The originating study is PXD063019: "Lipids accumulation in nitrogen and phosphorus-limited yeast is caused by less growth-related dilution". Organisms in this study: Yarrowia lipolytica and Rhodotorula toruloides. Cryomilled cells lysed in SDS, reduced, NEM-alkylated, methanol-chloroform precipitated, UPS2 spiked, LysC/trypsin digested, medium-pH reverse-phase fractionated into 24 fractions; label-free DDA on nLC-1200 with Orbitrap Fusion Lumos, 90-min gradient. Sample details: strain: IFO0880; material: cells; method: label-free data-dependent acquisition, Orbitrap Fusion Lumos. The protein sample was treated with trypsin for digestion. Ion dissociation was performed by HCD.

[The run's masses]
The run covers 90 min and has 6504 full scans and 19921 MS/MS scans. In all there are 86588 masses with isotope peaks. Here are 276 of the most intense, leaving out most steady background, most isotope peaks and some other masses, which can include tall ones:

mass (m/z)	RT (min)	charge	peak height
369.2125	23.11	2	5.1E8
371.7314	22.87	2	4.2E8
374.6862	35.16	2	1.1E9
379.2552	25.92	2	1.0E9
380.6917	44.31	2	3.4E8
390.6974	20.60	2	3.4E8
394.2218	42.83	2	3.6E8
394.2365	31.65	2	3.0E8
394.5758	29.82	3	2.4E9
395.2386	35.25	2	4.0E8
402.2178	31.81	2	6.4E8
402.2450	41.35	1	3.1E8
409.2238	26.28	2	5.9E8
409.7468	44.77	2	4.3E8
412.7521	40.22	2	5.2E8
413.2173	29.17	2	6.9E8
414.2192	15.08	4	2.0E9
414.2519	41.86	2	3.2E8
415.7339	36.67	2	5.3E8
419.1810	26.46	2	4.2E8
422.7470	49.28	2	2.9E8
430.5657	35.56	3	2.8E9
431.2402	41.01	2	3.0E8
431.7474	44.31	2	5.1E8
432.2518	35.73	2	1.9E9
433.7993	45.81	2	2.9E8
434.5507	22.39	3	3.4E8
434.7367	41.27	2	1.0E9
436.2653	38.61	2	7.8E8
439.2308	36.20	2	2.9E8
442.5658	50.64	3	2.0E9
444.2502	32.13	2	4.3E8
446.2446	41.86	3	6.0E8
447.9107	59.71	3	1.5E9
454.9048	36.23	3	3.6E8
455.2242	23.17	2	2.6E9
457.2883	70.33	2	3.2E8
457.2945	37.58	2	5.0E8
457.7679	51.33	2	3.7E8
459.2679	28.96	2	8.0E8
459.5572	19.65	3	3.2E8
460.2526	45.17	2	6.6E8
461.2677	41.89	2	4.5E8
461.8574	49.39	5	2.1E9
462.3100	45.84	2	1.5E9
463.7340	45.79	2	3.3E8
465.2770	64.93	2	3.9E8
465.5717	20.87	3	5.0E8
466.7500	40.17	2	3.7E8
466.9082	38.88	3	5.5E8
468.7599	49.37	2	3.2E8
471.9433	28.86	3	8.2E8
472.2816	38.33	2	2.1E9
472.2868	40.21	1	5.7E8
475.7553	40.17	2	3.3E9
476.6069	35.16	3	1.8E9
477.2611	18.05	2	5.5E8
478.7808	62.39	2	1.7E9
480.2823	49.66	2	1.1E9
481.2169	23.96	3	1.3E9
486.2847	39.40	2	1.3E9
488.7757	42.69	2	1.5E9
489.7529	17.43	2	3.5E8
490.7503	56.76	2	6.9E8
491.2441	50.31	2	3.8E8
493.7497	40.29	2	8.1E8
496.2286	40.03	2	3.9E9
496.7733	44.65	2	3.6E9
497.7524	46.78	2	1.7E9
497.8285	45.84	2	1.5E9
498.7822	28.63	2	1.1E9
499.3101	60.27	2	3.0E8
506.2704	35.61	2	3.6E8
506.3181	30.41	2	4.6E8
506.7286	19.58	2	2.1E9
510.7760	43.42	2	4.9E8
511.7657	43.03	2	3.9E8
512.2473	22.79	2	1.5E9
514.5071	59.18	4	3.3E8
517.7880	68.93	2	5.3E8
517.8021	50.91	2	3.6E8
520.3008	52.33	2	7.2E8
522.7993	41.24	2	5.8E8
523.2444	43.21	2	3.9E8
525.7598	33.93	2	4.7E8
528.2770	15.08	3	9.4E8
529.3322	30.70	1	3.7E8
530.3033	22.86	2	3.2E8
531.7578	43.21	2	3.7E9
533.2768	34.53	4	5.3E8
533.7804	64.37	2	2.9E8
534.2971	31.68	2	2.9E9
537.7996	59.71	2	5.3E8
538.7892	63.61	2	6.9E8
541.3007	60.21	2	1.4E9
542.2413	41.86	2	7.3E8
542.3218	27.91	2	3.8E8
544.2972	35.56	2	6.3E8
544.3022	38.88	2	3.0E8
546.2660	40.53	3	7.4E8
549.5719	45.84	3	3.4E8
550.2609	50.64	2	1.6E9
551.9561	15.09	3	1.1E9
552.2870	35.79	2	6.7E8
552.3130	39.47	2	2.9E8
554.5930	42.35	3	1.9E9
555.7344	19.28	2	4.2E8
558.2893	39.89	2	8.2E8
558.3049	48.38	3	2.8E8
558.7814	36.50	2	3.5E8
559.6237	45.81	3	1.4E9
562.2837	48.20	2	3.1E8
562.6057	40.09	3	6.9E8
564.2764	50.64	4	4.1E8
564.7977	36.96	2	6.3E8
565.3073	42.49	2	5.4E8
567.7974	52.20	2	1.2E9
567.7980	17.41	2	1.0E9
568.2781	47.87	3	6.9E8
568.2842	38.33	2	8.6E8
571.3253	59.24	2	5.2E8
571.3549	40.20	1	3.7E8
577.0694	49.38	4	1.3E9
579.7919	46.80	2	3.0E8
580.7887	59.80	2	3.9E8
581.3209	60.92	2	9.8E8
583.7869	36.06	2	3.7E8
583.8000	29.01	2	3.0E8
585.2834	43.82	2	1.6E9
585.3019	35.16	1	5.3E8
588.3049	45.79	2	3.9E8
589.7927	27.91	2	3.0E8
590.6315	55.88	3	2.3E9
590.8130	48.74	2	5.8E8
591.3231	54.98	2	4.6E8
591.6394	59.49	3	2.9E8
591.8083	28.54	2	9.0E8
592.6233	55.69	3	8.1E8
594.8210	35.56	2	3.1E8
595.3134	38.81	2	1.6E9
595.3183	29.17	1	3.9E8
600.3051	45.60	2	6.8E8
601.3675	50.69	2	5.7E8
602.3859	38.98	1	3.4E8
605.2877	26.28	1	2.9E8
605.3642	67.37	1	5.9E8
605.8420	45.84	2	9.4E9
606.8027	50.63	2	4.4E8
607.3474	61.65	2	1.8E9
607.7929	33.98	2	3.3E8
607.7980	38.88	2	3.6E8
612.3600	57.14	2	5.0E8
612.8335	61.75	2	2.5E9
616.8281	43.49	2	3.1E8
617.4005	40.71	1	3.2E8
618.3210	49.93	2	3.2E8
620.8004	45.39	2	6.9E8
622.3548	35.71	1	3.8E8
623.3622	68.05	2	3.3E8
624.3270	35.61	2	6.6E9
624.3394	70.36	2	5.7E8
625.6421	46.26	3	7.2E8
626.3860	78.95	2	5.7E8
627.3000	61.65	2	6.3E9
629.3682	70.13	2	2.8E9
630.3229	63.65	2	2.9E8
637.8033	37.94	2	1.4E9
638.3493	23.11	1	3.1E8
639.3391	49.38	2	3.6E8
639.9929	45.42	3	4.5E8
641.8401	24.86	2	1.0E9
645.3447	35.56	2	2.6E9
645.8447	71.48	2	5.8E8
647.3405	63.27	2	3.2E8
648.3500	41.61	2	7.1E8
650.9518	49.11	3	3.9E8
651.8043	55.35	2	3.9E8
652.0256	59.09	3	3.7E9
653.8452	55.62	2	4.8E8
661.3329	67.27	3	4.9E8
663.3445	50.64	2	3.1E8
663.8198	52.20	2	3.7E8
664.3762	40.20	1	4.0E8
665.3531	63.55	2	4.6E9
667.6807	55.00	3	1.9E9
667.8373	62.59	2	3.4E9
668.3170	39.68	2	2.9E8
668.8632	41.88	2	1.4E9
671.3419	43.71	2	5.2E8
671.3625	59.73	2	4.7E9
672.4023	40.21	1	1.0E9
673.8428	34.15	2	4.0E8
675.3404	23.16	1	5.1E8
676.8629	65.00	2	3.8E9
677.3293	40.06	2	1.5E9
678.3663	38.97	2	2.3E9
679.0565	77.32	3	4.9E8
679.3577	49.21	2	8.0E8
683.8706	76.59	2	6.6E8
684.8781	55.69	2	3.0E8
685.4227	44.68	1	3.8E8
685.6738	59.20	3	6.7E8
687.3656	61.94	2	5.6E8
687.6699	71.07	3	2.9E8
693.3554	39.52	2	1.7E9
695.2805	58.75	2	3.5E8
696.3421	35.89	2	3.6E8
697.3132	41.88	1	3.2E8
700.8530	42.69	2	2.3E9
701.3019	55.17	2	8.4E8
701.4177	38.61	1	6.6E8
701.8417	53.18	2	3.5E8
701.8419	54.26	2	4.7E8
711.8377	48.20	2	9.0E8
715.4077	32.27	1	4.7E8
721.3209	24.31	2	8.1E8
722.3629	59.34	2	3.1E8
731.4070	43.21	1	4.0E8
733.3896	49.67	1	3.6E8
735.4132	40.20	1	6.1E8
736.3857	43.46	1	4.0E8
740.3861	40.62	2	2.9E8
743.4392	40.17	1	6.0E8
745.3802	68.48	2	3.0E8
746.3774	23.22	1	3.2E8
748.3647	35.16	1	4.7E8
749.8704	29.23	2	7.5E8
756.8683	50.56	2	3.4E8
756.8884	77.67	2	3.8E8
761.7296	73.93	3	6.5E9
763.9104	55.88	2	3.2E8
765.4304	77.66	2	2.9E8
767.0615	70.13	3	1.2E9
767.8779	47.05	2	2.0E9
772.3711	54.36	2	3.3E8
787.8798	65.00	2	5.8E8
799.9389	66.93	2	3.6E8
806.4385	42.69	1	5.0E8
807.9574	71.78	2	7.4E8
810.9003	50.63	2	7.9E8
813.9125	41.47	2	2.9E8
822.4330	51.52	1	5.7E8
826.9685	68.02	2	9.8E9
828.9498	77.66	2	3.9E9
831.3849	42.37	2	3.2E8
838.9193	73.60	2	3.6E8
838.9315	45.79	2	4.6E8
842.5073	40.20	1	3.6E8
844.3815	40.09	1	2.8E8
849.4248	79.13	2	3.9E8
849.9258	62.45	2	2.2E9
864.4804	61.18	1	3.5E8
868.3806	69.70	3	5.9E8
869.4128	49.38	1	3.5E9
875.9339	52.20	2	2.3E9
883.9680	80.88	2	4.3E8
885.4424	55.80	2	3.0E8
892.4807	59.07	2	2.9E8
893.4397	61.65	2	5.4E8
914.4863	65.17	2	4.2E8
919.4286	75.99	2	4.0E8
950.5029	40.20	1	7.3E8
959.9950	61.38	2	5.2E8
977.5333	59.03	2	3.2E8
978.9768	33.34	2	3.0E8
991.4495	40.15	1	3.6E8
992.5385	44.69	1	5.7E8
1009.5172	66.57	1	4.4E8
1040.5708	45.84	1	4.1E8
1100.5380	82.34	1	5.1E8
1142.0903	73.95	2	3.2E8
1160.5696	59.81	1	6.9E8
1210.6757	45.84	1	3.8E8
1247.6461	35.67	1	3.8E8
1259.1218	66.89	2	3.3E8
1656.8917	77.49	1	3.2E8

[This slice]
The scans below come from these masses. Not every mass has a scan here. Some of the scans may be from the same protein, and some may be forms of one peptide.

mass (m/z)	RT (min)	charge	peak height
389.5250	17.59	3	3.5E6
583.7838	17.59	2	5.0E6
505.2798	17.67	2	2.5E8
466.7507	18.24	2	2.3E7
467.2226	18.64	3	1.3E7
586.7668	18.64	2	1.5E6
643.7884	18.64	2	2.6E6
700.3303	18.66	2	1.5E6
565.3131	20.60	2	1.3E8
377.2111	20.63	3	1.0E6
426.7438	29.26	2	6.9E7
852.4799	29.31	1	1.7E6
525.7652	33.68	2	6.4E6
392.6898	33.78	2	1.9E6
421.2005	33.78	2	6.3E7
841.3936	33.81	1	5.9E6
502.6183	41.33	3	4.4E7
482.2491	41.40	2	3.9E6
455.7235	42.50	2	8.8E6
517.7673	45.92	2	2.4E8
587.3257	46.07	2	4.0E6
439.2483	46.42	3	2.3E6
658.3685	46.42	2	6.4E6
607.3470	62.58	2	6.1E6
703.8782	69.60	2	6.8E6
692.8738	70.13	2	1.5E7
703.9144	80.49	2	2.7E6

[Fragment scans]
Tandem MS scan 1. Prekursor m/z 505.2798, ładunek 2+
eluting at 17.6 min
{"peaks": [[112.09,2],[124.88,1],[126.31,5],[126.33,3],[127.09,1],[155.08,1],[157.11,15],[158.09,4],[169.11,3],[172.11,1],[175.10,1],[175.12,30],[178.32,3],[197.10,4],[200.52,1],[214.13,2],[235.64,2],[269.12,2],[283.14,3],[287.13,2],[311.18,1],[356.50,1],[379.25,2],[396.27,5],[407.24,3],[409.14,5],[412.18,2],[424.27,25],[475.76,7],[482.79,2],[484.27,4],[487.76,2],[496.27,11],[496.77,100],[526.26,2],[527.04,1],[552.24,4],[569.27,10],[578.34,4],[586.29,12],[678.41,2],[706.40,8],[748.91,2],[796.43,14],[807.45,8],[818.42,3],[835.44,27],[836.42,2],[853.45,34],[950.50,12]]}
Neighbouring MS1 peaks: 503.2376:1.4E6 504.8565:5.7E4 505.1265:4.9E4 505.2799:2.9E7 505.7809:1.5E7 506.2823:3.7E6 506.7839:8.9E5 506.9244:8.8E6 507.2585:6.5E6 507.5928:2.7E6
Best hit: RGPLPGQER (0.99)
Fragment annotation: imm R-NH3 at 112.09, int. GP-CO at 127.09, int. GP at 155.08, y1-H2O+ at 157.11, y1-NH3+ at 158.09, y1+ at 175.12, b2-NH3+ at 197.10, b2+ at 214.13, int. PGQ at 283.14, y2-NH3+ at 287.13, b3+ at 311.18, a4+ at 396.27, b4-NH3+ at 407.24, int. PGQE at 412.18, b4+ at 424.27, precursor-H2O++ at 496.27, precursor-NH3++ at 496.77, y5-NH3+ at 569.27, b6+ at 578.34, y5+ at 586.29, a7+ at 678.41, b7+ at 706.40, y7+ at 796.43, a8+ at 807.45, b8-NH3+ at 818.42, b8+ at 835.44, y8-NH3+ at 836.42, y8+ at 853.45

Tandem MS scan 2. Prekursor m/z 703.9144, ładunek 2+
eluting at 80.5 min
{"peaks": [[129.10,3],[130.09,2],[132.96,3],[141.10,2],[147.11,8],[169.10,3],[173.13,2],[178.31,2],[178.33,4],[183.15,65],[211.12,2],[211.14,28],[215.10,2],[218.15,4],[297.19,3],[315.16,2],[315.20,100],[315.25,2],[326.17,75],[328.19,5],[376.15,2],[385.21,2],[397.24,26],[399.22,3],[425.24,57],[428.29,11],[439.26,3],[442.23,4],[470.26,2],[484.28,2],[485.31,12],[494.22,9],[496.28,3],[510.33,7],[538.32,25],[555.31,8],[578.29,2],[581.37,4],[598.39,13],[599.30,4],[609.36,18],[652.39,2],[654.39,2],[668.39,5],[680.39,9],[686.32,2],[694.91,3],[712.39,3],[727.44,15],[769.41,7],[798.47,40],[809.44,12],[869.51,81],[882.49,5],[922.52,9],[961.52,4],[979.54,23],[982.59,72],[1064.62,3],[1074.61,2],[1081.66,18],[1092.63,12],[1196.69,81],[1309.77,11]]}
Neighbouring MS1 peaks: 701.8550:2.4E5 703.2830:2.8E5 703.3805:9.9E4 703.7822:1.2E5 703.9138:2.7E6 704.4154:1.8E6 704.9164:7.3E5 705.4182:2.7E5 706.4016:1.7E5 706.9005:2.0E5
Best hit: PIDVLAAEIGIPAK (0.99)
Fragment annotation: y1-H2O+ at 129.10, y1-NH3+ at 130.09, int. PA-CO at 141.10, y1+ at 147.11, int. PA at 169.10, a2+ at 183.15, b2+ at 211.14, int. DV at 215.10, y2+ at 218.15, y3+ at 315.20, b3+ at 326.17, int. IDV at 328.19, int. LAAE at 385.21, a4+ at 397.24, b4+ at 425.24, y4+ at 428.29, y5+ at 485.31, a5+ at 510.33, b5+ at 538.32, y6-NH3+ at 581.37, y6+ at 598.39, b6+ at 609.36, b7+ at 680.39, precursor-H2O++ at 694.91, y7+ at 727.44, y8+ at 798.47, b8+ at 809.44, y9+ at 869.51, b9+ at 922.52, b10+ at 979.54, y10+ at 982.59, b11-H2O+ at 1074.61, y11+ at 1081.66, b11+ at 1092.63, y12+ at 1196.69, y13+ at 1309.77

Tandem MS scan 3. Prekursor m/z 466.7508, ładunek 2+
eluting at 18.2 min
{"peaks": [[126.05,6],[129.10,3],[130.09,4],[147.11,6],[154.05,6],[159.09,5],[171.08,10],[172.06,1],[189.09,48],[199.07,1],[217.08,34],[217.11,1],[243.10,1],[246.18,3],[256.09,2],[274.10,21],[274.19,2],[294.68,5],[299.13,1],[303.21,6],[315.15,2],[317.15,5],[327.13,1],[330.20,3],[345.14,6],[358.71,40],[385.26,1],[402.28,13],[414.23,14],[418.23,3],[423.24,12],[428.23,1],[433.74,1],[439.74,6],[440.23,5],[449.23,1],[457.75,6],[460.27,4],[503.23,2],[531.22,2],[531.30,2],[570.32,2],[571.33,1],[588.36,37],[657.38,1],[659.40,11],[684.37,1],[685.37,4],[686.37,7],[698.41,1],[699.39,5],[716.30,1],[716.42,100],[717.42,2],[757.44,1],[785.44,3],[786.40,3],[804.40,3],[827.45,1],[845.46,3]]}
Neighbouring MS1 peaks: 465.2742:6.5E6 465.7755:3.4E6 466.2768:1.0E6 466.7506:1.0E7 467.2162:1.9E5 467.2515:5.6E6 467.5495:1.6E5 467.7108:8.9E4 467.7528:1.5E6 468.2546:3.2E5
Best hit: SEGAWVRK (0.99)
Fragment annotation: y1-H2O+ at 129.10, y1-NH3+ at 130.09, y1+ at 147.11, imm W at 159.09, a2+ at 189.09, b2-H2O+ at 199.07, b2+ at 217.08, b3-H2O+ at 256.09, b3+ at 274.10, y4++ at 294.68, y2+ at 303.21, int. GAW at 315.15, a4+ at 317.15, b4-H2O+ at 327.13, y5++ at 330.20, b4+ at 345.14, y6++ at 358.71, y3-NH3+ at 385.26, y3+ at 402.28, y7-H2O++ at 414.23, y7++ at 423.24, precursor-H2O++ at 457.75, a5+ at 503.23, b5+ at 531.22, y4-NH3+ at 571.33, y4+ at 588.36, y5+ at 659.40, y6-NH3+ at 699.39, y6+ at 716.42, b7+ at 786.40, y7-H2O+ at 827.45, y7+ at 845.46

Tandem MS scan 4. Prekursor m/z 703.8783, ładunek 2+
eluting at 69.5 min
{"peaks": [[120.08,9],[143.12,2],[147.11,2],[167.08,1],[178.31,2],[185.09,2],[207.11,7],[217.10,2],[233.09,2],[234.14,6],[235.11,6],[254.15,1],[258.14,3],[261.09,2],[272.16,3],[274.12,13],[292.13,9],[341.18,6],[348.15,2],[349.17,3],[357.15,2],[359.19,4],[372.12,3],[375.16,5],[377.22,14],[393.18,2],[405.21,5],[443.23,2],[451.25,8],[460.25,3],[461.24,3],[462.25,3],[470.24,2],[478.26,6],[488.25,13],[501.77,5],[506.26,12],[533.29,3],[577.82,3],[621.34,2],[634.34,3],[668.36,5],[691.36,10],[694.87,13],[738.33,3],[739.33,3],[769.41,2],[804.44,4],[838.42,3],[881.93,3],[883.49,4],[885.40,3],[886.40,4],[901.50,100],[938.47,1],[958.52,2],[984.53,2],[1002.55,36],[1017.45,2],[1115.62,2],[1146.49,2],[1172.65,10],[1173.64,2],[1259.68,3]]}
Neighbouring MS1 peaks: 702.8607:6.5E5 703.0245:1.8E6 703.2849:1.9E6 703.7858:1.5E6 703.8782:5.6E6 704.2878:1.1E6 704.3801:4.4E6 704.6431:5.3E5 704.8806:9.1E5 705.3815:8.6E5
Best hit: FSGLTPLGTALDSK (0.99)
Fragment annotation: imm F at 120.08, y1+ at 147.11, a2+ at 207.11, b2-H2O+ at 217.10, y2+ at 234.14, b2+ at 235.11, int. GLT-H2O at 254.15, int. SGL at 258.14, int. GLT at 272.16, b3-H2O+ at 274.12, b3+ at 292.13, y3+ at 349.17, int. SGLT at 359.19, a4+ at 377.22, b4+ at 405.21, y9++ at 451.25, y4+ at 462.25, a5+ at 478.26, b5-H2O+ at 488.25, y10++ at 501.77, b5+ at 506.26, y5+ at 533.29, y12-H2O++ at 577.82, y13-H2O++ at 621.34, y6+ at 634.34, y7+ at 691.36, precursor-H2O++ at 694.87, y8+ at 804.44, y9-H2O+ at 883.49, y9+ at 901.50, y10-H2O+ at 984.53, y10+ at 1002.55, y11+ at 1115.62, y12+ at 1172.65, y13+ at 1259.68

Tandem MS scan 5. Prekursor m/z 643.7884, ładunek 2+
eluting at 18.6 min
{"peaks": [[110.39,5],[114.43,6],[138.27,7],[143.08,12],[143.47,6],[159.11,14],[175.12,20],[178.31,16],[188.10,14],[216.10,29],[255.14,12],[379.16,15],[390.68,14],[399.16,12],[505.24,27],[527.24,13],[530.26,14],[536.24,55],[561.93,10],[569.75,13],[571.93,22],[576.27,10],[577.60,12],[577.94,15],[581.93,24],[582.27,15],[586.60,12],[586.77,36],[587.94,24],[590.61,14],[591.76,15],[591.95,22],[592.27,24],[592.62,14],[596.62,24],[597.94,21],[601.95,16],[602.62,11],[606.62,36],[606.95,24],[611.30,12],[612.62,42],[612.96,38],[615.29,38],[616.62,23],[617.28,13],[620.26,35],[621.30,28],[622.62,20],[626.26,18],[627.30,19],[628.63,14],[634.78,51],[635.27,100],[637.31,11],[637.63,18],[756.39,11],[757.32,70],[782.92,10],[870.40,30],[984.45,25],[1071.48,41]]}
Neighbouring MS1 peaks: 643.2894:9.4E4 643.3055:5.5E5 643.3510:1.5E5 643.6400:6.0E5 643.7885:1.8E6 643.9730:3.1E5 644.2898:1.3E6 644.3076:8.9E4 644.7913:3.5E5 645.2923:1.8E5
Best hit: NTSNLHDNSER (0.99)
Fragment annotation: y1+ at 175.12, a2+ at 188.10, b2+ at 216.10, y6++ at 379.16, b4-H2O+ at 399.16, y4+ at 505.24, y9-H2O++ at 527.24, b5+ at 530.26, y9++ at 536.24, y10++ at 586.77, y5+ at 620.26, precursor-H2O++ at 634.78, precursor-NH3++ at 635.27, y6+ at 757.32, y7+ at 870.40, y8+ at 984.45, y9+ at 1071.48

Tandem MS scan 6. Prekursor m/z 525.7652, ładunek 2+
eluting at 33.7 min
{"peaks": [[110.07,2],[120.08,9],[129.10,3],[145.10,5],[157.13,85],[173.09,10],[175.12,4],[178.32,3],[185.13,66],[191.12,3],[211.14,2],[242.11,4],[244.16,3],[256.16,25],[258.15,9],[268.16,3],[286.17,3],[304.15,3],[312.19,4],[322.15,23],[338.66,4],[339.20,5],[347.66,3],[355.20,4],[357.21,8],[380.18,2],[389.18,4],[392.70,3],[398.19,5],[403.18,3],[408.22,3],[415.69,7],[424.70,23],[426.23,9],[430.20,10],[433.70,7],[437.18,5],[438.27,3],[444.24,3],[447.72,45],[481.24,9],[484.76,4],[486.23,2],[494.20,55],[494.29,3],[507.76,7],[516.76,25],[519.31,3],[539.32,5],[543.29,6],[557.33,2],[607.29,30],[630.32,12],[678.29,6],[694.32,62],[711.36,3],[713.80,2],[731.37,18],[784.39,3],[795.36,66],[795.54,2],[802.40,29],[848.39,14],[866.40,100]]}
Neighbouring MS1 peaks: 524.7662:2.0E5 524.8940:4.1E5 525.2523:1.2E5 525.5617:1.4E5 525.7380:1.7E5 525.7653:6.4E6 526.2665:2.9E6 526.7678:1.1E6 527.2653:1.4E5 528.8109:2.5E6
Best hit: ALATSLGDM(+15.99)R (0.99)
Fragment annotation: int. AT-CO at 145.10, a2+ at 157.13, int. AT at 173.09, y1+ at 175.12, b2+ at 185.13, b3+ at 256.16, y2-CH4SO+ at 258.15, int. LAT-H2O at 268.16, int. LAT at 286.17, y5++ at 304.15, y2+ at 322.15, y6-H2O++ at 338.66, b4-H2O+ at 339.20, y6++ at 347.66, b4+ at 357.21, y7-H2O++ at 389.18, y7++ at 398.19, y8-H2O++ at 424.70, b5-H2O+ at 426.23, y4-CH4SO+ at 430.20, y8++ at 433.70, y3+ at 437.18, b5+ at 444.24, y9-H2O++ at 481.24, y4+ at 494.20, precursor-H2O++ at 516.76, b6-H2O+ at 539.32, y5-CH4SO+ at 543.29, b6+ at 557.33, y5+ at 607.29, y6-CH4SO+ at 630.32, y6+ at 694.32, b8-H2O+ at 711.36, y7-CH4SO+ at 731.37, y7+ at 795.36, y8-CH4SO+ at 802.40, y8-H2O+ at 848.39, y8+ at 866.40

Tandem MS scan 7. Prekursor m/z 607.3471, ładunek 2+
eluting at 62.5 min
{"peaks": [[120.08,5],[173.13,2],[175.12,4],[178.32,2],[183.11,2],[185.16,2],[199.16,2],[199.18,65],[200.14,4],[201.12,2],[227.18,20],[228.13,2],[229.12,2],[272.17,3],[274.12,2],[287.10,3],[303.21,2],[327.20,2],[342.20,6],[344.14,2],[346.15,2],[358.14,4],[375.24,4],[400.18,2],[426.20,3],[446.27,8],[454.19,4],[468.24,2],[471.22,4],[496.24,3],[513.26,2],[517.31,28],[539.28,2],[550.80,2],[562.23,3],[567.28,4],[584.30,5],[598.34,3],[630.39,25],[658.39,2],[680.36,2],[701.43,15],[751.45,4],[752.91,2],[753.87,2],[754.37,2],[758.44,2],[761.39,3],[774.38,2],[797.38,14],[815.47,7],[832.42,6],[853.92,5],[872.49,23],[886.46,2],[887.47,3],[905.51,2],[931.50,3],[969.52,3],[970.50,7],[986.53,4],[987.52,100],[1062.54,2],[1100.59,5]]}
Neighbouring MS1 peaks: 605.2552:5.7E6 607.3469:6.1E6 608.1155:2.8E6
Best hit: LIDGNAIAASLR (0.99)
Fragment annotation: int. SL-CO at 173.13, y1+ at 175.12, int. SL-H2O at 183.11, a2+ at 199.18, int. SL at 201.12, b2+ at 227.18, int. ID at 229.12, int. DGN at 287.10, int. AIAA at 327.20, b3+ at 342.20, int. DGNA at 358.14, y3+ at 375.24, int. IDGN at 400.18, y4+ at 446.27, b5-NH3+ at 496.24, b5+ at 513.26, y5+ at 517.31, y11++ at 550.80, b6-NH3+ at 567.28, b6+ at 584.30, precursor-H2O++ at 598.34, y6+ at 630.39, b7-NH3+ at 680.36, y7+ at 701.43, y8+ at 815.47, y9+ at 872.49, y10-H2O+ at 969.52, y10-NH3+ at 970.50, y10+ at 987.52, y11+ at 1100.59

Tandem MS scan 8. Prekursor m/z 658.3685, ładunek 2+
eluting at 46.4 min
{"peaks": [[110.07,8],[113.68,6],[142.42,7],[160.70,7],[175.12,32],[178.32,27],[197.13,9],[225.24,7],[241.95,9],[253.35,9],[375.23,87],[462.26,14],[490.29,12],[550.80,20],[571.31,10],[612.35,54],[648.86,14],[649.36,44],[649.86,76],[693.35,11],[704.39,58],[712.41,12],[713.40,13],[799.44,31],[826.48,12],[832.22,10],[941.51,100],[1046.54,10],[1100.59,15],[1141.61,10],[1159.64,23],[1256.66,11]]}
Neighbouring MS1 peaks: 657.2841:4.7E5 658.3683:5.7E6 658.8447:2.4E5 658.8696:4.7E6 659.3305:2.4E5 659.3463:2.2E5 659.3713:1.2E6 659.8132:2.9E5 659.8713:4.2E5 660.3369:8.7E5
Best hit: RLVAGDTLDLSR (0.99)
Fragment annotation: y1+ at 175.12, y3+ at 375.23, b11++ at 571.31, b6+ at 612.35, precursor-H2O++ at 649.36, precursor-NH3++ at 649.86, y6+ at 704.39, b7+ at 713.40, b8+ at 826.48, b9+ at 941.51, y10+ at 1046.54, b11+ at 1141.61, y11+ at 1159.64

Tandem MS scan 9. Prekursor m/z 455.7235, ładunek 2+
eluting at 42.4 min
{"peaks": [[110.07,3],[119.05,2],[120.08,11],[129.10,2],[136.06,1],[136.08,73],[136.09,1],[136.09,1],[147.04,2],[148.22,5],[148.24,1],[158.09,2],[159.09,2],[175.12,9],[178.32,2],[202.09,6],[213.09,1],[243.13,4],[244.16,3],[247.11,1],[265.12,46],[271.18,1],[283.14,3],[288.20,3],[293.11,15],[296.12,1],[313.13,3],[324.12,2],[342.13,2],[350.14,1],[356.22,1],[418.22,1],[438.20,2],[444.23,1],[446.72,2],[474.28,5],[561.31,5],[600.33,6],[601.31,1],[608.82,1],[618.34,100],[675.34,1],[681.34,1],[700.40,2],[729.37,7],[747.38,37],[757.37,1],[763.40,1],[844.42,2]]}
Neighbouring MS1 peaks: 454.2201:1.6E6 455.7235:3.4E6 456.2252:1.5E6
Best hit: YEGSWLR (0.99)
Fragment annotation: imm Y at 136.08, y1-NH3+ at 158.09, imm W at 159.09, y1+ at 175.12, a2+ at 265.12, y2-NH3+ at 271.18, y2+ at 288.20, b2+ at 293.11, b3+ at 350.14, int. GSWL at 444.23, precursor-H2O++ at 446.72, y3+ at 474.28, y4+ at 561.31, y5-H2O+ at 600.33, y5-NH3+ at 601.31, y5+ at 618.34, y6-H2O+ at 729.37, y6+ at 747.38

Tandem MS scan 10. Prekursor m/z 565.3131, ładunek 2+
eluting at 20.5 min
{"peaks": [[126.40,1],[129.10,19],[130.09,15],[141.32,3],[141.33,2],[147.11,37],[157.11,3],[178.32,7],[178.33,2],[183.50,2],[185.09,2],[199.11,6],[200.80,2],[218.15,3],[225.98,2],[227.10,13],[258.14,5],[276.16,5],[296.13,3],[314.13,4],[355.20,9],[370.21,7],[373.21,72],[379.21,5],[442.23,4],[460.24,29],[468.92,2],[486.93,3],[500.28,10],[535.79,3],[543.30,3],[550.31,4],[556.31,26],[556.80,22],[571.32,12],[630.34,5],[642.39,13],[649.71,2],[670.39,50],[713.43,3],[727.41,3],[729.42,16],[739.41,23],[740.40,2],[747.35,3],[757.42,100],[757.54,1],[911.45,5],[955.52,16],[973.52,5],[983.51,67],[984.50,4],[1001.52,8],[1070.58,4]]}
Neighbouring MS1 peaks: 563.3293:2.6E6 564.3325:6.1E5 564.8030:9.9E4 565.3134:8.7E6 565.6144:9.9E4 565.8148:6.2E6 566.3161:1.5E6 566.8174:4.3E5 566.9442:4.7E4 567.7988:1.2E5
Best hit: RITEAVSPEK (0.99)
Fragment annotation: y1-H2O+ at 129.10, y1-NH3+ at 130.09, y1+ at 147.11, int. SP at 185.09, int. PE-CO at 199.11, int. PE at 227.10, y2-H2O+ at 258.14, y2+ at 276.16, int. SPE-H2O at 296.13, int. SPE at 314.13, y3-H2O+ at 355.20, b7-H2O++ at 370.21, y3+ at 373.21, b7++ at 379.21, y4-H2O+ at 442.23, y4+ at 460.24, b4+ at 500.28, precursor-H2O++ at 556.31, precursor-NH3++ at 556.80, b5+ at 571.32, y6+ at 630.34, a6+ at 642.39, b6+ at 670.39, a7+ at 729.42, b7-H2O+ at 739.41, b7-NH3+ at 740.40, b7+ at 757.42, y9-H2O+ at 955.52, y9+ at 973.52, b9+ at 983.51

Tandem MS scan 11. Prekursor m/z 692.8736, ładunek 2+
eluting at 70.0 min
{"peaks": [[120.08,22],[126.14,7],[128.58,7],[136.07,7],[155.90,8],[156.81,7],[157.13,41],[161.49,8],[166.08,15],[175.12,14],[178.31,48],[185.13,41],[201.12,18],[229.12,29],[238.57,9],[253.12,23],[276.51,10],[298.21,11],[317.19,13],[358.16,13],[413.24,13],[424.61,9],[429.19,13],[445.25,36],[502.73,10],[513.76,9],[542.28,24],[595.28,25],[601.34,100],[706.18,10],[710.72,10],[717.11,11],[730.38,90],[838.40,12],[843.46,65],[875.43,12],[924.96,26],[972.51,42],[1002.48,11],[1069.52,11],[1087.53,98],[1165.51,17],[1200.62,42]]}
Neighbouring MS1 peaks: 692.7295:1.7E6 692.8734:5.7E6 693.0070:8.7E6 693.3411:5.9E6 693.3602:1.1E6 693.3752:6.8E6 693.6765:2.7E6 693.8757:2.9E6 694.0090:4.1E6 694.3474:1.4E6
Best hit: ALLDELEGVQAAR (0.99)
Fragment annotation: a2+ at 157.13, y1+ at 175.12, b2+ at 185.13, int. LD-CO at 201.12, int. LD at 229.12, b3+ at 298.21, y3+ at 317.19, int. LDE at 358.16, b4+ at 413.24, int. ELEG at 429.19, y4+ at 445.25, b5+ at 542.28, y6+ at 601.34, y7+ at 730.38, y8+ at 843.46, y9+ at 972.51, y10-H2O+ at 1069.52, y10+ at 1087.53, y11+ at 1200.62

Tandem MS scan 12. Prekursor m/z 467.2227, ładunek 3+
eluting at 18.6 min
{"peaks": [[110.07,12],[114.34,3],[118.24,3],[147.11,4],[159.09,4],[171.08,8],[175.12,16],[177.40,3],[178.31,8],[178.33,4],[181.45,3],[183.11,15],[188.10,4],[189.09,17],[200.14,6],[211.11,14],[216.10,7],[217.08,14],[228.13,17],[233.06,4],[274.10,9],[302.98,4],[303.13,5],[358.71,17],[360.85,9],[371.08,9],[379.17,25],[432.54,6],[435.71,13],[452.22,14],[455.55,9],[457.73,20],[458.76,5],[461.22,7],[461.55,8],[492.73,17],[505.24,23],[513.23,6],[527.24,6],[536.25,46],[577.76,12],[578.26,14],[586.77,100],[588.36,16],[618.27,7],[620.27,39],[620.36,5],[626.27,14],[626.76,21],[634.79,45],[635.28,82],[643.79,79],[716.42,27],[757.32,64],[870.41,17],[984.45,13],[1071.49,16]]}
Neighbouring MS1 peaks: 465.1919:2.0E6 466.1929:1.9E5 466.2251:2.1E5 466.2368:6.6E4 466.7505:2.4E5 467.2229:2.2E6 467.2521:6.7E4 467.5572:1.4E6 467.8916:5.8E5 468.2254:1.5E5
Relative to scan 5, the neutral mass is about 113.08 Da heavier. The two peak together, so the shorter may have broken off the longer in the ion source. Shared peaks include that scan's y5+, y6+, y6++, y7+, y8+, y9+, y9++ and y10++.
Best hit: LNTSNLHDNSER (0.99)
Fragment annotation: imm H at 110.07, int. TS-H2O at 171.08, y1+ at 175.12, int. NT-CO at 188.10, int. TS at 189.09, a2+ at 200.14, b2-NH3+ at 211.11, int. NT at 216.10, int. SE at 217.08, b2+ at 228.13, int. NTS at 303.13, y6++ at 379.17, y7++ at 435.71, int. SNLH at 452.22, precursor-H2O+++ at 461.22, precursor-NH3+++ at 461.55, y8++ at 492.73, y4+ at 505.24, b5-NH3+ at 513.23, y9-H2O++ at 527.24, y9++ at 536.25, y10-H2O++ at 577.76, y10-NH3++ at 578.26, y10++ at 586.77, y5+ at 620.27, y11-H2O++ at 634.79, y11-NH3++ at 635.28, y11++ at 643.79, y6+ at 757.32, y7+ at 870.41, y8+ at 984.45, y9+ at 1071.49

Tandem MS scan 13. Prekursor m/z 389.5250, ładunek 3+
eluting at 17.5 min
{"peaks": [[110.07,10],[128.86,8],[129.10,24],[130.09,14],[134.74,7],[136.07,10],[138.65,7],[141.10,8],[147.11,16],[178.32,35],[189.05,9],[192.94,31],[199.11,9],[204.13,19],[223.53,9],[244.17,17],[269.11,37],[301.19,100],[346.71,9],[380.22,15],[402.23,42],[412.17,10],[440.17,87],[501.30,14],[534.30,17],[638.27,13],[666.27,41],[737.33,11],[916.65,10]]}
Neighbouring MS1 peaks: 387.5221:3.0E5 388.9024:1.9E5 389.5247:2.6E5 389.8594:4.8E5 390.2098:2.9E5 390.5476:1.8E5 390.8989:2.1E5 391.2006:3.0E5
Best hit: MHGGGPEVTPGK (0.99)
Fragment annotation: imm H at 110.07, y1-H2O+ at 129.10, y1-NH3+ at 130.09, y1+ at 147.11, int. TP at 199.11, y2+ at 204.13, b2+ at 269.11, y3+ at 301.19, y4+ at 402.23, b5+ at 440.17, y5+ at 501.30, a7+ at 638.27, b7+ at 666.27

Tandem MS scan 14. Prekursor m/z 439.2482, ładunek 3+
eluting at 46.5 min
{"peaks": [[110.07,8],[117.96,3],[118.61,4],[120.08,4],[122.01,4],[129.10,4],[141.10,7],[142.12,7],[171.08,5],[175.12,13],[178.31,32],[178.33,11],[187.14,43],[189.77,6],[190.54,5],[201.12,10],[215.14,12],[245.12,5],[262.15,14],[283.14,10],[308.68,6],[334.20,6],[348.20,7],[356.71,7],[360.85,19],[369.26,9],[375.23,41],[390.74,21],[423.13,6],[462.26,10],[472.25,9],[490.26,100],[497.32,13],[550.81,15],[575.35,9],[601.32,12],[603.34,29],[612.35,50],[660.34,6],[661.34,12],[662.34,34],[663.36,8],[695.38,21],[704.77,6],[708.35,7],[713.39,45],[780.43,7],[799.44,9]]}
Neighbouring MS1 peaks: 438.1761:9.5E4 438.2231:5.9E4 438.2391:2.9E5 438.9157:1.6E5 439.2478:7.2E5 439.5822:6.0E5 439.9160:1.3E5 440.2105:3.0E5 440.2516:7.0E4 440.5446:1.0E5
Same neutral mass as scan 8, at another charge and at about the same time. The peaks in common include scan 8's b6+, b7+, y1+ and y3+.
Best hit: RLVAGDTLDLSR (0.99)
Fragment annotation: y1+ at 175.12, int. TL-CO at 187.14, int. LS at 201.12, int. TL at 215.14, y2-NH3+ at 245.12, y2+ at 262.15, b7-H2O++ at 348.20, b3+ at 369.26, y3+ at 375.23, y4-H2O+ at 472.25, y4+ at 490.26, b5+ at 497.32, y5+ at 603.34, b6+ at 612.35, b7-H2O+ at 695.38, b7+ at 713.39

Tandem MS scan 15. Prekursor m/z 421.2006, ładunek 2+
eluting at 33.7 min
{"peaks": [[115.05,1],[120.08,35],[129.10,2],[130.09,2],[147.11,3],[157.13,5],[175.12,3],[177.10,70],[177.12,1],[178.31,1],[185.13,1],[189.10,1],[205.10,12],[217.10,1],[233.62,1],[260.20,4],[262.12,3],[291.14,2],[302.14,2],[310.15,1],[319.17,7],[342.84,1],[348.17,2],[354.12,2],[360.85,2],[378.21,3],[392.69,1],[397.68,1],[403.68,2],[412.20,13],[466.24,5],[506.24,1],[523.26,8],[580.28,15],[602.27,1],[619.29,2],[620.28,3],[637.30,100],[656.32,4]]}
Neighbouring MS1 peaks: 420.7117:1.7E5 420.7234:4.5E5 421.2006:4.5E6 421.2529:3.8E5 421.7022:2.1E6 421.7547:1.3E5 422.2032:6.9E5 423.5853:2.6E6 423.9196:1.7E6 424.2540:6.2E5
Best hit: GFGGGFGSR (0.99)
Fragment annotation: int. GG at 115.05, imm F at 120.08, y1+ at 175.12, a2+ at 177.10, b2+ at 205.10, y4++ at 233.62, b3+ at 262.12, y3-NH3+ at 302.14, y7-H2O++ at 310.15, y3+ at 319.17, y8++ at 392.69, precursor-H2O++ at 412.20, y4+ at 466.24, y5-NH3+ at 506.24, y5+ at 523.26, y6+ at 580.28, y7-H2O+ at 619.29, y7-NH3+ at 620.28, y7+ at 637.30

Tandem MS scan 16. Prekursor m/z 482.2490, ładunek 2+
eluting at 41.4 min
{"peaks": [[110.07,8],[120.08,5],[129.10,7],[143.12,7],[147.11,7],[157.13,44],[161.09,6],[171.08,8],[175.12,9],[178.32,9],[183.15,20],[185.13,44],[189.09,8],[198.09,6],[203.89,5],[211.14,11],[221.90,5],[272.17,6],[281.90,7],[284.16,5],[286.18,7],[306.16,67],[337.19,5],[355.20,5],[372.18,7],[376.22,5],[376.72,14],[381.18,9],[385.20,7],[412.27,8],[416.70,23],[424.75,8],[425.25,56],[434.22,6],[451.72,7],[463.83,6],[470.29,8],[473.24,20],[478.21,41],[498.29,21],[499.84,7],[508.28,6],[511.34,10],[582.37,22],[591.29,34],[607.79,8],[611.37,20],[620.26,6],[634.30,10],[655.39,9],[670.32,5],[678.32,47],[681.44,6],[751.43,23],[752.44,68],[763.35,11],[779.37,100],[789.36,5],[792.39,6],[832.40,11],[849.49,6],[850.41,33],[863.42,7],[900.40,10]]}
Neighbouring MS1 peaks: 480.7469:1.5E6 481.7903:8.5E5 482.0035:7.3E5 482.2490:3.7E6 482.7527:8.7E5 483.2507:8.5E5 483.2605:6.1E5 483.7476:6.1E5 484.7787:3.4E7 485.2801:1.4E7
Best hit: LATSLGDMR (0.99)
Fragment annotation: a2+ at 157.13, int. TS-CO at 161.09, int. TS-H2O at 171.08, y1+ at 175.12, b2+ at 185.13, int. TS at 189.09, b3+ at 286.18, y2+ at 306.16, b4-H2O+ at 355.20, y7-H2O++ at 381.18, y8-H2O++ at 416.70, precursor-H2O++ at 473.24, y4+ at 478.21, y5+ at 591.29, y6+ at 678.32, y7+ at 779.37, y8-H2O+ at 832.40, y8+ at 850.41

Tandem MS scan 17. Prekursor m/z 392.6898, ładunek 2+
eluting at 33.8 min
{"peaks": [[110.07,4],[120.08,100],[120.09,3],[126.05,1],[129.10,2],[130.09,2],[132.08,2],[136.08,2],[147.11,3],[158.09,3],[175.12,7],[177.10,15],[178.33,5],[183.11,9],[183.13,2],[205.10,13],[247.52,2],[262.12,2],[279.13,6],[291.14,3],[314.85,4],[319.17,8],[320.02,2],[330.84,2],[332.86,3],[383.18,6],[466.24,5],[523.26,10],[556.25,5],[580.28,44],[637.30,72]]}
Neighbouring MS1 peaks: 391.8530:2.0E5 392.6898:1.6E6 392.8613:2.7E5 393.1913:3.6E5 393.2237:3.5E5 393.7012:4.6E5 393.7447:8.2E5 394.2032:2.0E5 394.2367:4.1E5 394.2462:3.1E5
Relative to scan 15, the neutral mass is about 57.02 Da lighter. The two peak together, so the shorter may have broken off the longer in the ion source. Recurring here: scan 15's y1+, y3+, y4+, y5+, y6+ and y7+. Shifted by that mass: scan 15's b3+ to 205.10 (b2+ here).
Best hit: FGGGFGSR (0.99)
Fragment annotation: imm F at 120.08, y1-NH3+ at 158.09, y1+ at 175.12, a2+ at 177.10, b2+ at 205.10, b3+ at 262.12, y3+ at 319.17, y4+ at 466.24, y5+ at 523.26, y6+ at 580.28, y7+ at 637.30

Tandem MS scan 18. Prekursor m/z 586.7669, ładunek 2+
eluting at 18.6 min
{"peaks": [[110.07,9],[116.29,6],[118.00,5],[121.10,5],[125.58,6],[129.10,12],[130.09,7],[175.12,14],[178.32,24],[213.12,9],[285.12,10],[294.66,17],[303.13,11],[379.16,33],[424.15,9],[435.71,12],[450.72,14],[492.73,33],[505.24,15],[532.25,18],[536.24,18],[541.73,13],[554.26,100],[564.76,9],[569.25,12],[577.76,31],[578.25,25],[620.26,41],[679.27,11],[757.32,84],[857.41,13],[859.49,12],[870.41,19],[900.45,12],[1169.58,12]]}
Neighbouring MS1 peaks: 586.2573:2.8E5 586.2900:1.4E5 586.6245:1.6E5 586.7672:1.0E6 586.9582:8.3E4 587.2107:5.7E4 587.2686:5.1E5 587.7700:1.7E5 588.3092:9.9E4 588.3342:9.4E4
Against scan 5, this peptide measures about 114.04 Da lighter. The two peak together, so the shorter may have broken off the longer in the ion source. Shared peaks include scan 5's y1+, y4+, y5+, y6+, y6++, y7+ and y9++.
Best hit: TSNLHDNSER (0.99)
Fragment annotation: imm H at 110.07, y1+ at 175.12, b3-H2O+ at 285.12, b3+ at 303.13, y6++ at 379.16, y7++ at 435.71, y8++ at 492.73, y4+ at 505.24, y9++ at 536.24, precursor-H2O++ at 577.76, precursor-NH3++ at 578.25, y5+ at 620.26, y6+ at 757.32, y7+ at 870.41

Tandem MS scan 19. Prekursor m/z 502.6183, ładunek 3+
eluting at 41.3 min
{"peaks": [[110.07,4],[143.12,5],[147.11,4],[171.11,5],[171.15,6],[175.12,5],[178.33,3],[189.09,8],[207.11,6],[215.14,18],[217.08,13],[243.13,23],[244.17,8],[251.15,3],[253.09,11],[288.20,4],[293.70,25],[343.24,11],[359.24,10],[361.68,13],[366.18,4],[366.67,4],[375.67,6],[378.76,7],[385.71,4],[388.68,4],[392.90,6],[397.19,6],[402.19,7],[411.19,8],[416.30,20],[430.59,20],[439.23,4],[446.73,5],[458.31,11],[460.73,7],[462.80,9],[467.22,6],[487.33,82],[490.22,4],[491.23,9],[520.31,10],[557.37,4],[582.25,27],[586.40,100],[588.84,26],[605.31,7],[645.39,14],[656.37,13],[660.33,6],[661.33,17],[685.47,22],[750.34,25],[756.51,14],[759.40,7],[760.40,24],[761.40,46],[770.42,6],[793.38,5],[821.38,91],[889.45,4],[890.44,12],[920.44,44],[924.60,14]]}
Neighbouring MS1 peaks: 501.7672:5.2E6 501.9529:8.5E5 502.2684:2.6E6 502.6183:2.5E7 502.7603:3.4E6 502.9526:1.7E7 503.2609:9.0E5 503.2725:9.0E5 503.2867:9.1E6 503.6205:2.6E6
Best hit: SELHDPAAVVALRK (0.99)
Fragment annotation: imm H at 110.07, int. AV-CO at 143.12, y1+ at 147.11, int. AV at 171.11, a2+ at 189.09, int. EL-CO at 215.14, b2+ at 217.08, int. EL at 243.13, y4++ at 244.17, int. LH at 251.15, int. HD at 253.09, y5++ at 293.70, y6++ at 343.24, int. LHD at 366.18, b7-H2O++ at 366.67, b7++ at 375.67, y7++ at 378.76, y11+++ at 392.90, b8-H2O++ at 402.19, b8++ at 411.19, y3+ at 416.30, y12+++ at 430.59, a4+ at 439.23, b9++ at 460.73, y9++ at 462.80, b4+ at 467.22, y4+ at 487.33, y10++ at 520.31, b5+ at 582.25, y5+ at 586.40, y11++ at 588.84, y12++ at 645.39, y6+ at 685.47, b7+ at 750.34, y7+ at 756.51, a8+ at 793.38, b8+ at 821.38, b9+ at 920.44, y9+ at 924.60

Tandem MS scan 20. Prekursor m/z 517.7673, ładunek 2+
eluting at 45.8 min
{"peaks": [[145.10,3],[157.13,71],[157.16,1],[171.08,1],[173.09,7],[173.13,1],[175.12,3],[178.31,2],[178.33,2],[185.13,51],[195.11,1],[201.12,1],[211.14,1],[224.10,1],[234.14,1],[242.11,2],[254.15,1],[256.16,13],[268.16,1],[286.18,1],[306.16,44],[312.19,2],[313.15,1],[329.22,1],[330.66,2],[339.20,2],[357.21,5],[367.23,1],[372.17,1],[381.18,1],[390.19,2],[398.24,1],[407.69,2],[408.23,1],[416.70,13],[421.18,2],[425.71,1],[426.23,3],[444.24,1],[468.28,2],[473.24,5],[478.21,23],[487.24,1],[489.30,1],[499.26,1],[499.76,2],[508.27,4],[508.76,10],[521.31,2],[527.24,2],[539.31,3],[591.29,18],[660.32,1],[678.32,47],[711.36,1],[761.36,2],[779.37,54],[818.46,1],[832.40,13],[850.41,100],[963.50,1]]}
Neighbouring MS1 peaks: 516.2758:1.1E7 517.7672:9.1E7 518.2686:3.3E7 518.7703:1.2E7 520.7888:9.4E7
Against scan 6, this peptide measures about 16.00 Da lighter. The peaks in common include that scan's b2+, b3+, b4+, b5+ and y1+. Moved by the same mass: that scan's y2+ to 306.16, y3+ to 421.18, y4+ to 478.21, y5+ to 591.29, y6+ to 678.32.
Best hit: ALATSLGDMR (0.99)
Fragment annotation: int. AT-CO at 145.10, a2+ at 157.13, int. AT at 173.09, int. SL-CO at 173.13, y1+ at 175.12, b2+ at 185.13, int. SL at 201.12, b3+ at 256.16, int. LAT at 286.18, y2+ at 306.16, a4+ at 329.22, y6-H2O++ at 330.66, b4-H2O+ at 339.20, b4+ at 357.21, y7-H2O++ at 381.18, y7++ at 390.19, y8-H2O++ at 416.70, y3+ at 421.18, y8++ at 425.71, b5-H2O+ at 426.23, b5+ at 444.24, y9-H2O++ at 473.24, y4+ at 478.21, precursor-H2O++ at 508.76, b6-H2O+ at 539.31, y5+ at 591.29, y6-H2O+ at 660.32, y6+ at 678.32, b8-H2O+ at 711.36, y7-H2O+ at 761.36, y7+ at 779.37, y8-H2O+ at 832.40, y8+ at 850.41, y9+ at 963.50

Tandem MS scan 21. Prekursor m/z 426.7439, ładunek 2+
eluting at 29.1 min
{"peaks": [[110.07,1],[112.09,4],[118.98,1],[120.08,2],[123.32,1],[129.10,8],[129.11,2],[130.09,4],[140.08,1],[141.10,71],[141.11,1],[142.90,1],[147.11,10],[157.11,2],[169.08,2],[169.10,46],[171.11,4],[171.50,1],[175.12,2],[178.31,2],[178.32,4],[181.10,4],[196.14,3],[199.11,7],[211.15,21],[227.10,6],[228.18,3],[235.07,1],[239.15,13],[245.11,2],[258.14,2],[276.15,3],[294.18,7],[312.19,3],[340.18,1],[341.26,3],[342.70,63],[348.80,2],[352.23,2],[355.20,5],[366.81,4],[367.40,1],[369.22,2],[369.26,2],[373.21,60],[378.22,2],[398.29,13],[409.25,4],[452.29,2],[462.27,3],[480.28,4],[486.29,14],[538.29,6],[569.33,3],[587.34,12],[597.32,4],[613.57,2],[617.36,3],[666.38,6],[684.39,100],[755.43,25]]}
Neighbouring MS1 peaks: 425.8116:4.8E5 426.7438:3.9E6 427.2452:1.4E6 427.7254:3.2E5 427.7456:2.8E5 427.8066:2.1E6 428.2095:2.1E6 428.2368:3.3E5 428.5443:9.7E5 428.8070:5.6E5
Best hit: PAPTLPEK (0.99)
Fragment annotation: y1-H2O+ at 129.10, y1-NH3+ at 130.09, a2+ at 141.10, y1+ at 147.11, b2+ at 169.10, int. PT-CO at 171.11, int. PT-H2O at 181.10, int. PT at 199.11, int. PE at 227.10, y2-H2O+ at 258.14, y2+ at 276.15, int. PTL-H2O at 294.18, int. PTL at 312.19, y6++ at 342.70, y3-H2O+ at 355.20, y3+ at 373.21, y7++ at 378.22, b5-H2O+ at 462.27, b5+ at 480.28, y4+ at 486.29, int. PTLPE at 538.29, y5-H2O+ at 569.33, y5+ at 587.34, y6-H2O+ at 666.38, y6+ at 684.39, y7+ at 755.43

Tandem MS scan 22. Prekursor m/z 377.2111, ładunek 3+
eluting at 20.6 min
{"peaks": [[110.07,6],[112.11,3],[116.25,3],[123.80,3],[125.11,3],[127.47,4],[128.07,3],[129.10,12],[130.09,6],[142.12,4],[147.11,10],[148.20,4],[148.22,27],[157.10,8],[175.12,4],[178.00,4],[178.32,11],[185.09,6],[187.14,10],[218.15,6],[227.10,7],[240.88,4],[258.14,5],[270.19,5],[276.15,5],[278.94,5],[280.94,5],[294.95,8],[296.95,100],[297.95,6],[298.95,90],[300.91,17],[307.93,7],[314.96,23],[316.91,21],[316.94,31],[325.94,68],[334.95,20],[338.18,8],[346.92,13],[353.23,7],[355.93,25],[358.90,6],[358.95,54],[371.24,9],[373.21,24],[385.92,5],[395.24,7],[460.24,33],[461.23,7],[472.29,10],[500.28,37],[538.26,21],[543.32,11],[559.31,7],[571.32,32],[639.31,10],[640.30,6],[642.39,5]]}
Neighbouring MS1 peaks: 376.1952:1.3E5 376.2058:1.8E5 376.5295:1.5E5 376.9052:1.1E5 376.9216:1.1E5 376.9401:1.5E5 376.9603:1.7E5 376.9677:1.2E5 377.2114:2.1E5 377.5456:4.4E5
The same neutral mass as scan 10, at another charge and at about the same time. Shared peaks include that scan's b4+, b5+, y1+, y2+, y3+ and y4+.
Best hit: RITEAVSPEK (0.99)
Fragment annotation: y1-H2O+ at 129.10, y1-NH3+ at 130.09, y1+ at 147.11, y2-H2O+ at 258.14, b2+ at 270.19, y2+ at 276.15, b3-H2O+ at 353.23, b3+ at 371.24, y3+ at 373.21, y4+ at 460.24, a4+ at 472.29, b4+ at 500.28, a5+ at 543.32, y5+ at 559.31, b5+ at 571.32

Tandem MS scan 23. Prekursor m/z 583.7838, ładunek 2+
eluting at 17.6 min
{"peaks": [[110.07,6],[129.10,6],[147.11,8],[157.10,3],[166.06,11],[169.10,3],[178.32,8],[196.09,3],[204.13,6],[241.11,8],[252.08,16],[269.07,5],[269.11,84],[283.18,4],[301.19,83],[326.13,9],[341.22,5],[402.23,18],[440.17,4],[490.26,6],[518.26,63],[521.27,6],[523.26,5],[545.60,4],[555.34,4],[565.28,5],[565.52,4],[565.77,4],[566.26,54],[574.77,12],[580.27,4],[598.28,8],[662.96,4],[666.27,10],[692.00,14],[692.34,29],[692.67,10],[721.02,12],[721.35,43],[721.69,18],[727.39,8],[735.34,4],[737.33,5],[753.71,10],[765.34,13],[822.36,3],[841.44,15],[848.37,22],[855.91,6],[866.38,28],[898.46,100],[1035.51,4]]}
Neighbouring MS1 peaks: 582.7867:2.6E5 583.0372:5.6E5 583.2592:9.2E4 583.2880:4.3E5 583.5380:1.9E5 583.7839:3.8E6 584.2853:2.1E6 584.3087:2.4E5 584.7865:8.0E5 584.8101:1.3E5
Same neutral mass as scan 13, in a different charge state and at about the same time. Recurring here: scan 13's b2+, b5+, b7+, y1+, y2+, y3+ and y4+.
Best hit: MHGGGPEVTPGK (0.99)
Fragment annotation: imm H at 110.07, y1-H2O+ at 129.10, y1+ at 147.11, y2+ at 204.13, a2+ at 241.11, b2+ at 269.11, y3-H2O+ at 283.18, y3+ at 301.19, b3+ at 326.13, y4+ at 402.23, b5+ at 440.17, y11++ at 518.26, precursor-H2O++ at 574.77, b7+ at 666.27, y7+ at 727.39, a8+ at 737.33, b8+ at 765.34, y9+ at 841.44, b9-H2O+ at 848.37, b9+ at 866.38, y10+ at 898.46, y11+ at 1035.51

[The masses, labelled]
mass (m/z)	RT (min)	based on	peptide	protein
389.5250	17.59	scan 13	MHGGGPEVTPGK	BY PROTMAP: gi|342320486|gb|EGU12426.1| C-1-tetrahydrofolate synthase [Rhodotorula glutinis ATCC 204091] (A0A0K3CE32)
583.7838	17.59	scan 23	MHGGGPEVTPGK	BY PROTMAP: gi|342320486|gb|EGU12426.1| C-1-tetrahydrofolate synthase [Rhodotorula glutinis ATCC 204091] (A0A0K3CE32)
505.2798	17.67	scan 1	RGPLPGQER	BY PROTMAP: gi|472581792|gb|EMS19507.1| translation initiation factor eIF-4B [Rhodosporidium toruloides NP11] gi|647402528|emb|CDR48761.1| RHTO0S20e00826g1_1 [Rhodosporidium toruloides] (A0A0K3CMK3)
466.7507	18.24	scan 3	SEGAWVRK	BY PROTMAP: gi|472581792|gb|EMS19507.1| translation initiation factor eIF-4B [Rhodosporidium toruloides NP11] gi|647402528|emb|CDR48761.1| RHTO0S20e00826g1_1 [Rhodosporidium toruloides] (A0A0K3CMK3)
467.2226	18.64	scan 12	LNTSNLHDNSER	Lysophospholipase NTE1 (A0A0K3CEY8)
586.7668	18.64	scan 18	TSNLHDNSER	Lysophospholipase NTE1 (A0A0K3CEY8)
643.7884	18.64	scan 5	NTSNLHDNSER	Lysophospholipase NTE1 (A0A0K3CEY8)
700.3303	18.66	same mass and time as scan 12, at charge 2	LNTSNLHDNSER	Lysophospholipase NTE1 (A0A0K3CEY8)
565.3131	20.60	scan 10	RITEAVSPEK	BY PROTMAP: gi|342320486|gb|EGU12426.1| C-1-tetrahydrofolate synthase [Rhodotorula glutinis ATCC 204091] (A0A0K3CE32)
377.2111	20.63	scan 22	RITEAVSPEK	BY PROTMAP: gi|342320486|gb|EGU12426.1| C-1-tetrahydrofolate synthase [Rhodotorula glutinis ATCC 204091] (A0A0K3CE32)
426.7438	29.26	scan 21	PAPTLPEK	BY PROTMAP: gi|472581792|gb|EMS19507.1| translation initiation factor eIF-4B [Rhodosporidium toruloides NP11] gi|647402528|emb|CDR48761.1| RHTO0S20e00826g1_1 [Rhodosporidium toruloides] (A0A0K3CMK3)
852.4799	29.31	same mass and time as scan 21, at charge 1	PAPTLPEK	BY PROTMAP: gi|472581792|gb|EMS19507.1| translation initiation factor eIF-4B [Rhodosporidium toruloides NP11] gi|647402528|emb|CDR48761.1| RHTO0S20e00826g1_1 [Rhodosporidium toruloides] (A0A0K3CMK3)
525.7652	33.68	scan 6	ALATSLGDM(+15.99)R	BY PROTMAP: gi|342320486|gb|EGU12426.1| C-1-tetrahydrofolate synthase [Rhodotorula glutinis ATCC 204091] (A0A0K3CE32)
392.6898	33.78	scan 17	FGGGFGSR	BY PROTMAP: gi|472581792|gb|EMS19507.1| translation initiation factor eIF-4B [Rhodosporidium toruloides NP11] gi|647402528|emb|CDR48761.1| RHTO0S20e00826g1_1 [Rhodosporidium toruloides] (A0A0K3CMK3)
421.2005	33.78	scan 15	GFGGGFGSR	BY PROTMAP: gi|472581792|gb|EMS19507.1| translation initiation factor eIF-4B [Rhodosporidium toruloides NP11] gi|647402528|emb|CDR48761.1| RHTO0S20e00826g1_1 [Rhodosporidium toruloides] (A0A0K3CMK3)
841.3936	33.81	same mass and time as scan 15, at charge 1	GFGGGFGSR	BY PROTMAP: gi|472581792|gb|EMS19507.1| translation initiation factor eIF-4B [Rhodosporidium toruloides NP11] gi|647402528|emb|CDR48761.1| RHTO0S20e00826g1_1 [Rhodosporidium toruloides] (A0A0K3CMK3)
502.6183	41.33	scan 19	SELHDPAAVVALRK	Lysophospholipase NTE1 (A0A0K3CEY8)
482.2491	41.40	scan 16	LATSLGDMR	BY PROTMAP: gi|342320486|gb|EGU12426.1| C-1-tetrahydrofolate synthase [Rhodotorula glutinis ATCC 204091] (A0A0K3CE32)
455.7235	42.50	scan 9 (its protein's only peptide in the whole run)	YEGSWLR	non-specific serine/threonine protein kinase (A0A061ARQ1) (rests on one peptide)
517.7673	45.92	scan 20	ALATSLGDMR	BY PROTMAP: gi|342320486|gb|EGU12426.1| C-1-tetrahydrofolate synthase [Rhodotorula glutinis ATCC 204091] (A0A0K3CE32)
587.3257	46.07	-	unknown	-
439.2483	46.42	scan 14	RLVAGDTLDLSR	Lysophospholipase NTE1 (A0A0K3CEY8)
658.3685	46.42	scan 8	RLVAGDTLDLSR	Lysophospholipase NTE1 (A0A0K3CEY8)
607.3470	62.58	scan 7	LIDGNAIAASLR	BY PROTMAP: gi|342320486|gb|EGU12426.1| C-1-tetrahydrofolate synthase [Rhodotorula glutinis ATCC 204091] (A0A0K3CE32)
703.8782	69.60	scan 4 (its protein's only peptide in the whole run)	FSGLTPLGTALDSK	RHTO0S17e03554g1_1 (A0A061BMY3) (rests on one peptide)
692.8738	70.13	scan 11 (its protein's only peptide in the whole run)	ALLDELEGVQAAR	BY PROTMAP: gi|472585696|gb|EMS23247.1| pH signal transduction protein [Rhodosporidium toruloides NP11] gi|647400617|emb|CDR46256.1| RHTO0S12e02124g1_1 [Rhodosporidium toruloides] (A0A0K3CMB2) (rests on one peptide)
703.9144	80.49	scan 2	PIDVLAAEIGIPAK	BY PROTMAP: gi|342320486|gb|EGU12426.1| C-1-tetrahydrofolate synthase [Rhodotorula glutinis ATCC 204091] (A0A0K3CE32)

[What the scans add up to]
- Scans 1, 3, 15, 17 and 21: 5 peptides of BY PROTMAP: gi|472581792|gb|EMS19507.1| translation initiation factor eIF-4B [Rhodosporidium toruloides NP11] gi|647402528|emb|CDR48761.1| RHTO0S20e00826g1_1 [Rhodosporidium toruloides] (FGENESH: predicted gene_15.31, A0A0K3CMK3). These scans cover residues 315-323, 325-333, 401-408 and 422-429 of its 501 residues.
- Scans 2, 6, 7, 10, 13, 16, 20, 22 and 23: 6 peptides of BY PROTMAP: gi|342320486|gb|EGU12426.1| C-1-tetrahydrofolate synthase [Rhodotorula glutinis ATCC 204091] (FGENESH: predicted gene_7.245, A0A0K3CE32). These scans cover residues 72-83, 183-192, 398-411, 642-651 and 782-793 of its 1029 residues.
- Scans 5, 8, 12, 14, 18 and 19: 5 peptides of Lysophospholipase NTE1 (FGENESH: predicted gene_5.496, A0A0K3CEY8). These scans cover residues 160-171, 715-726 and 1331-1344 of its 1677 residues.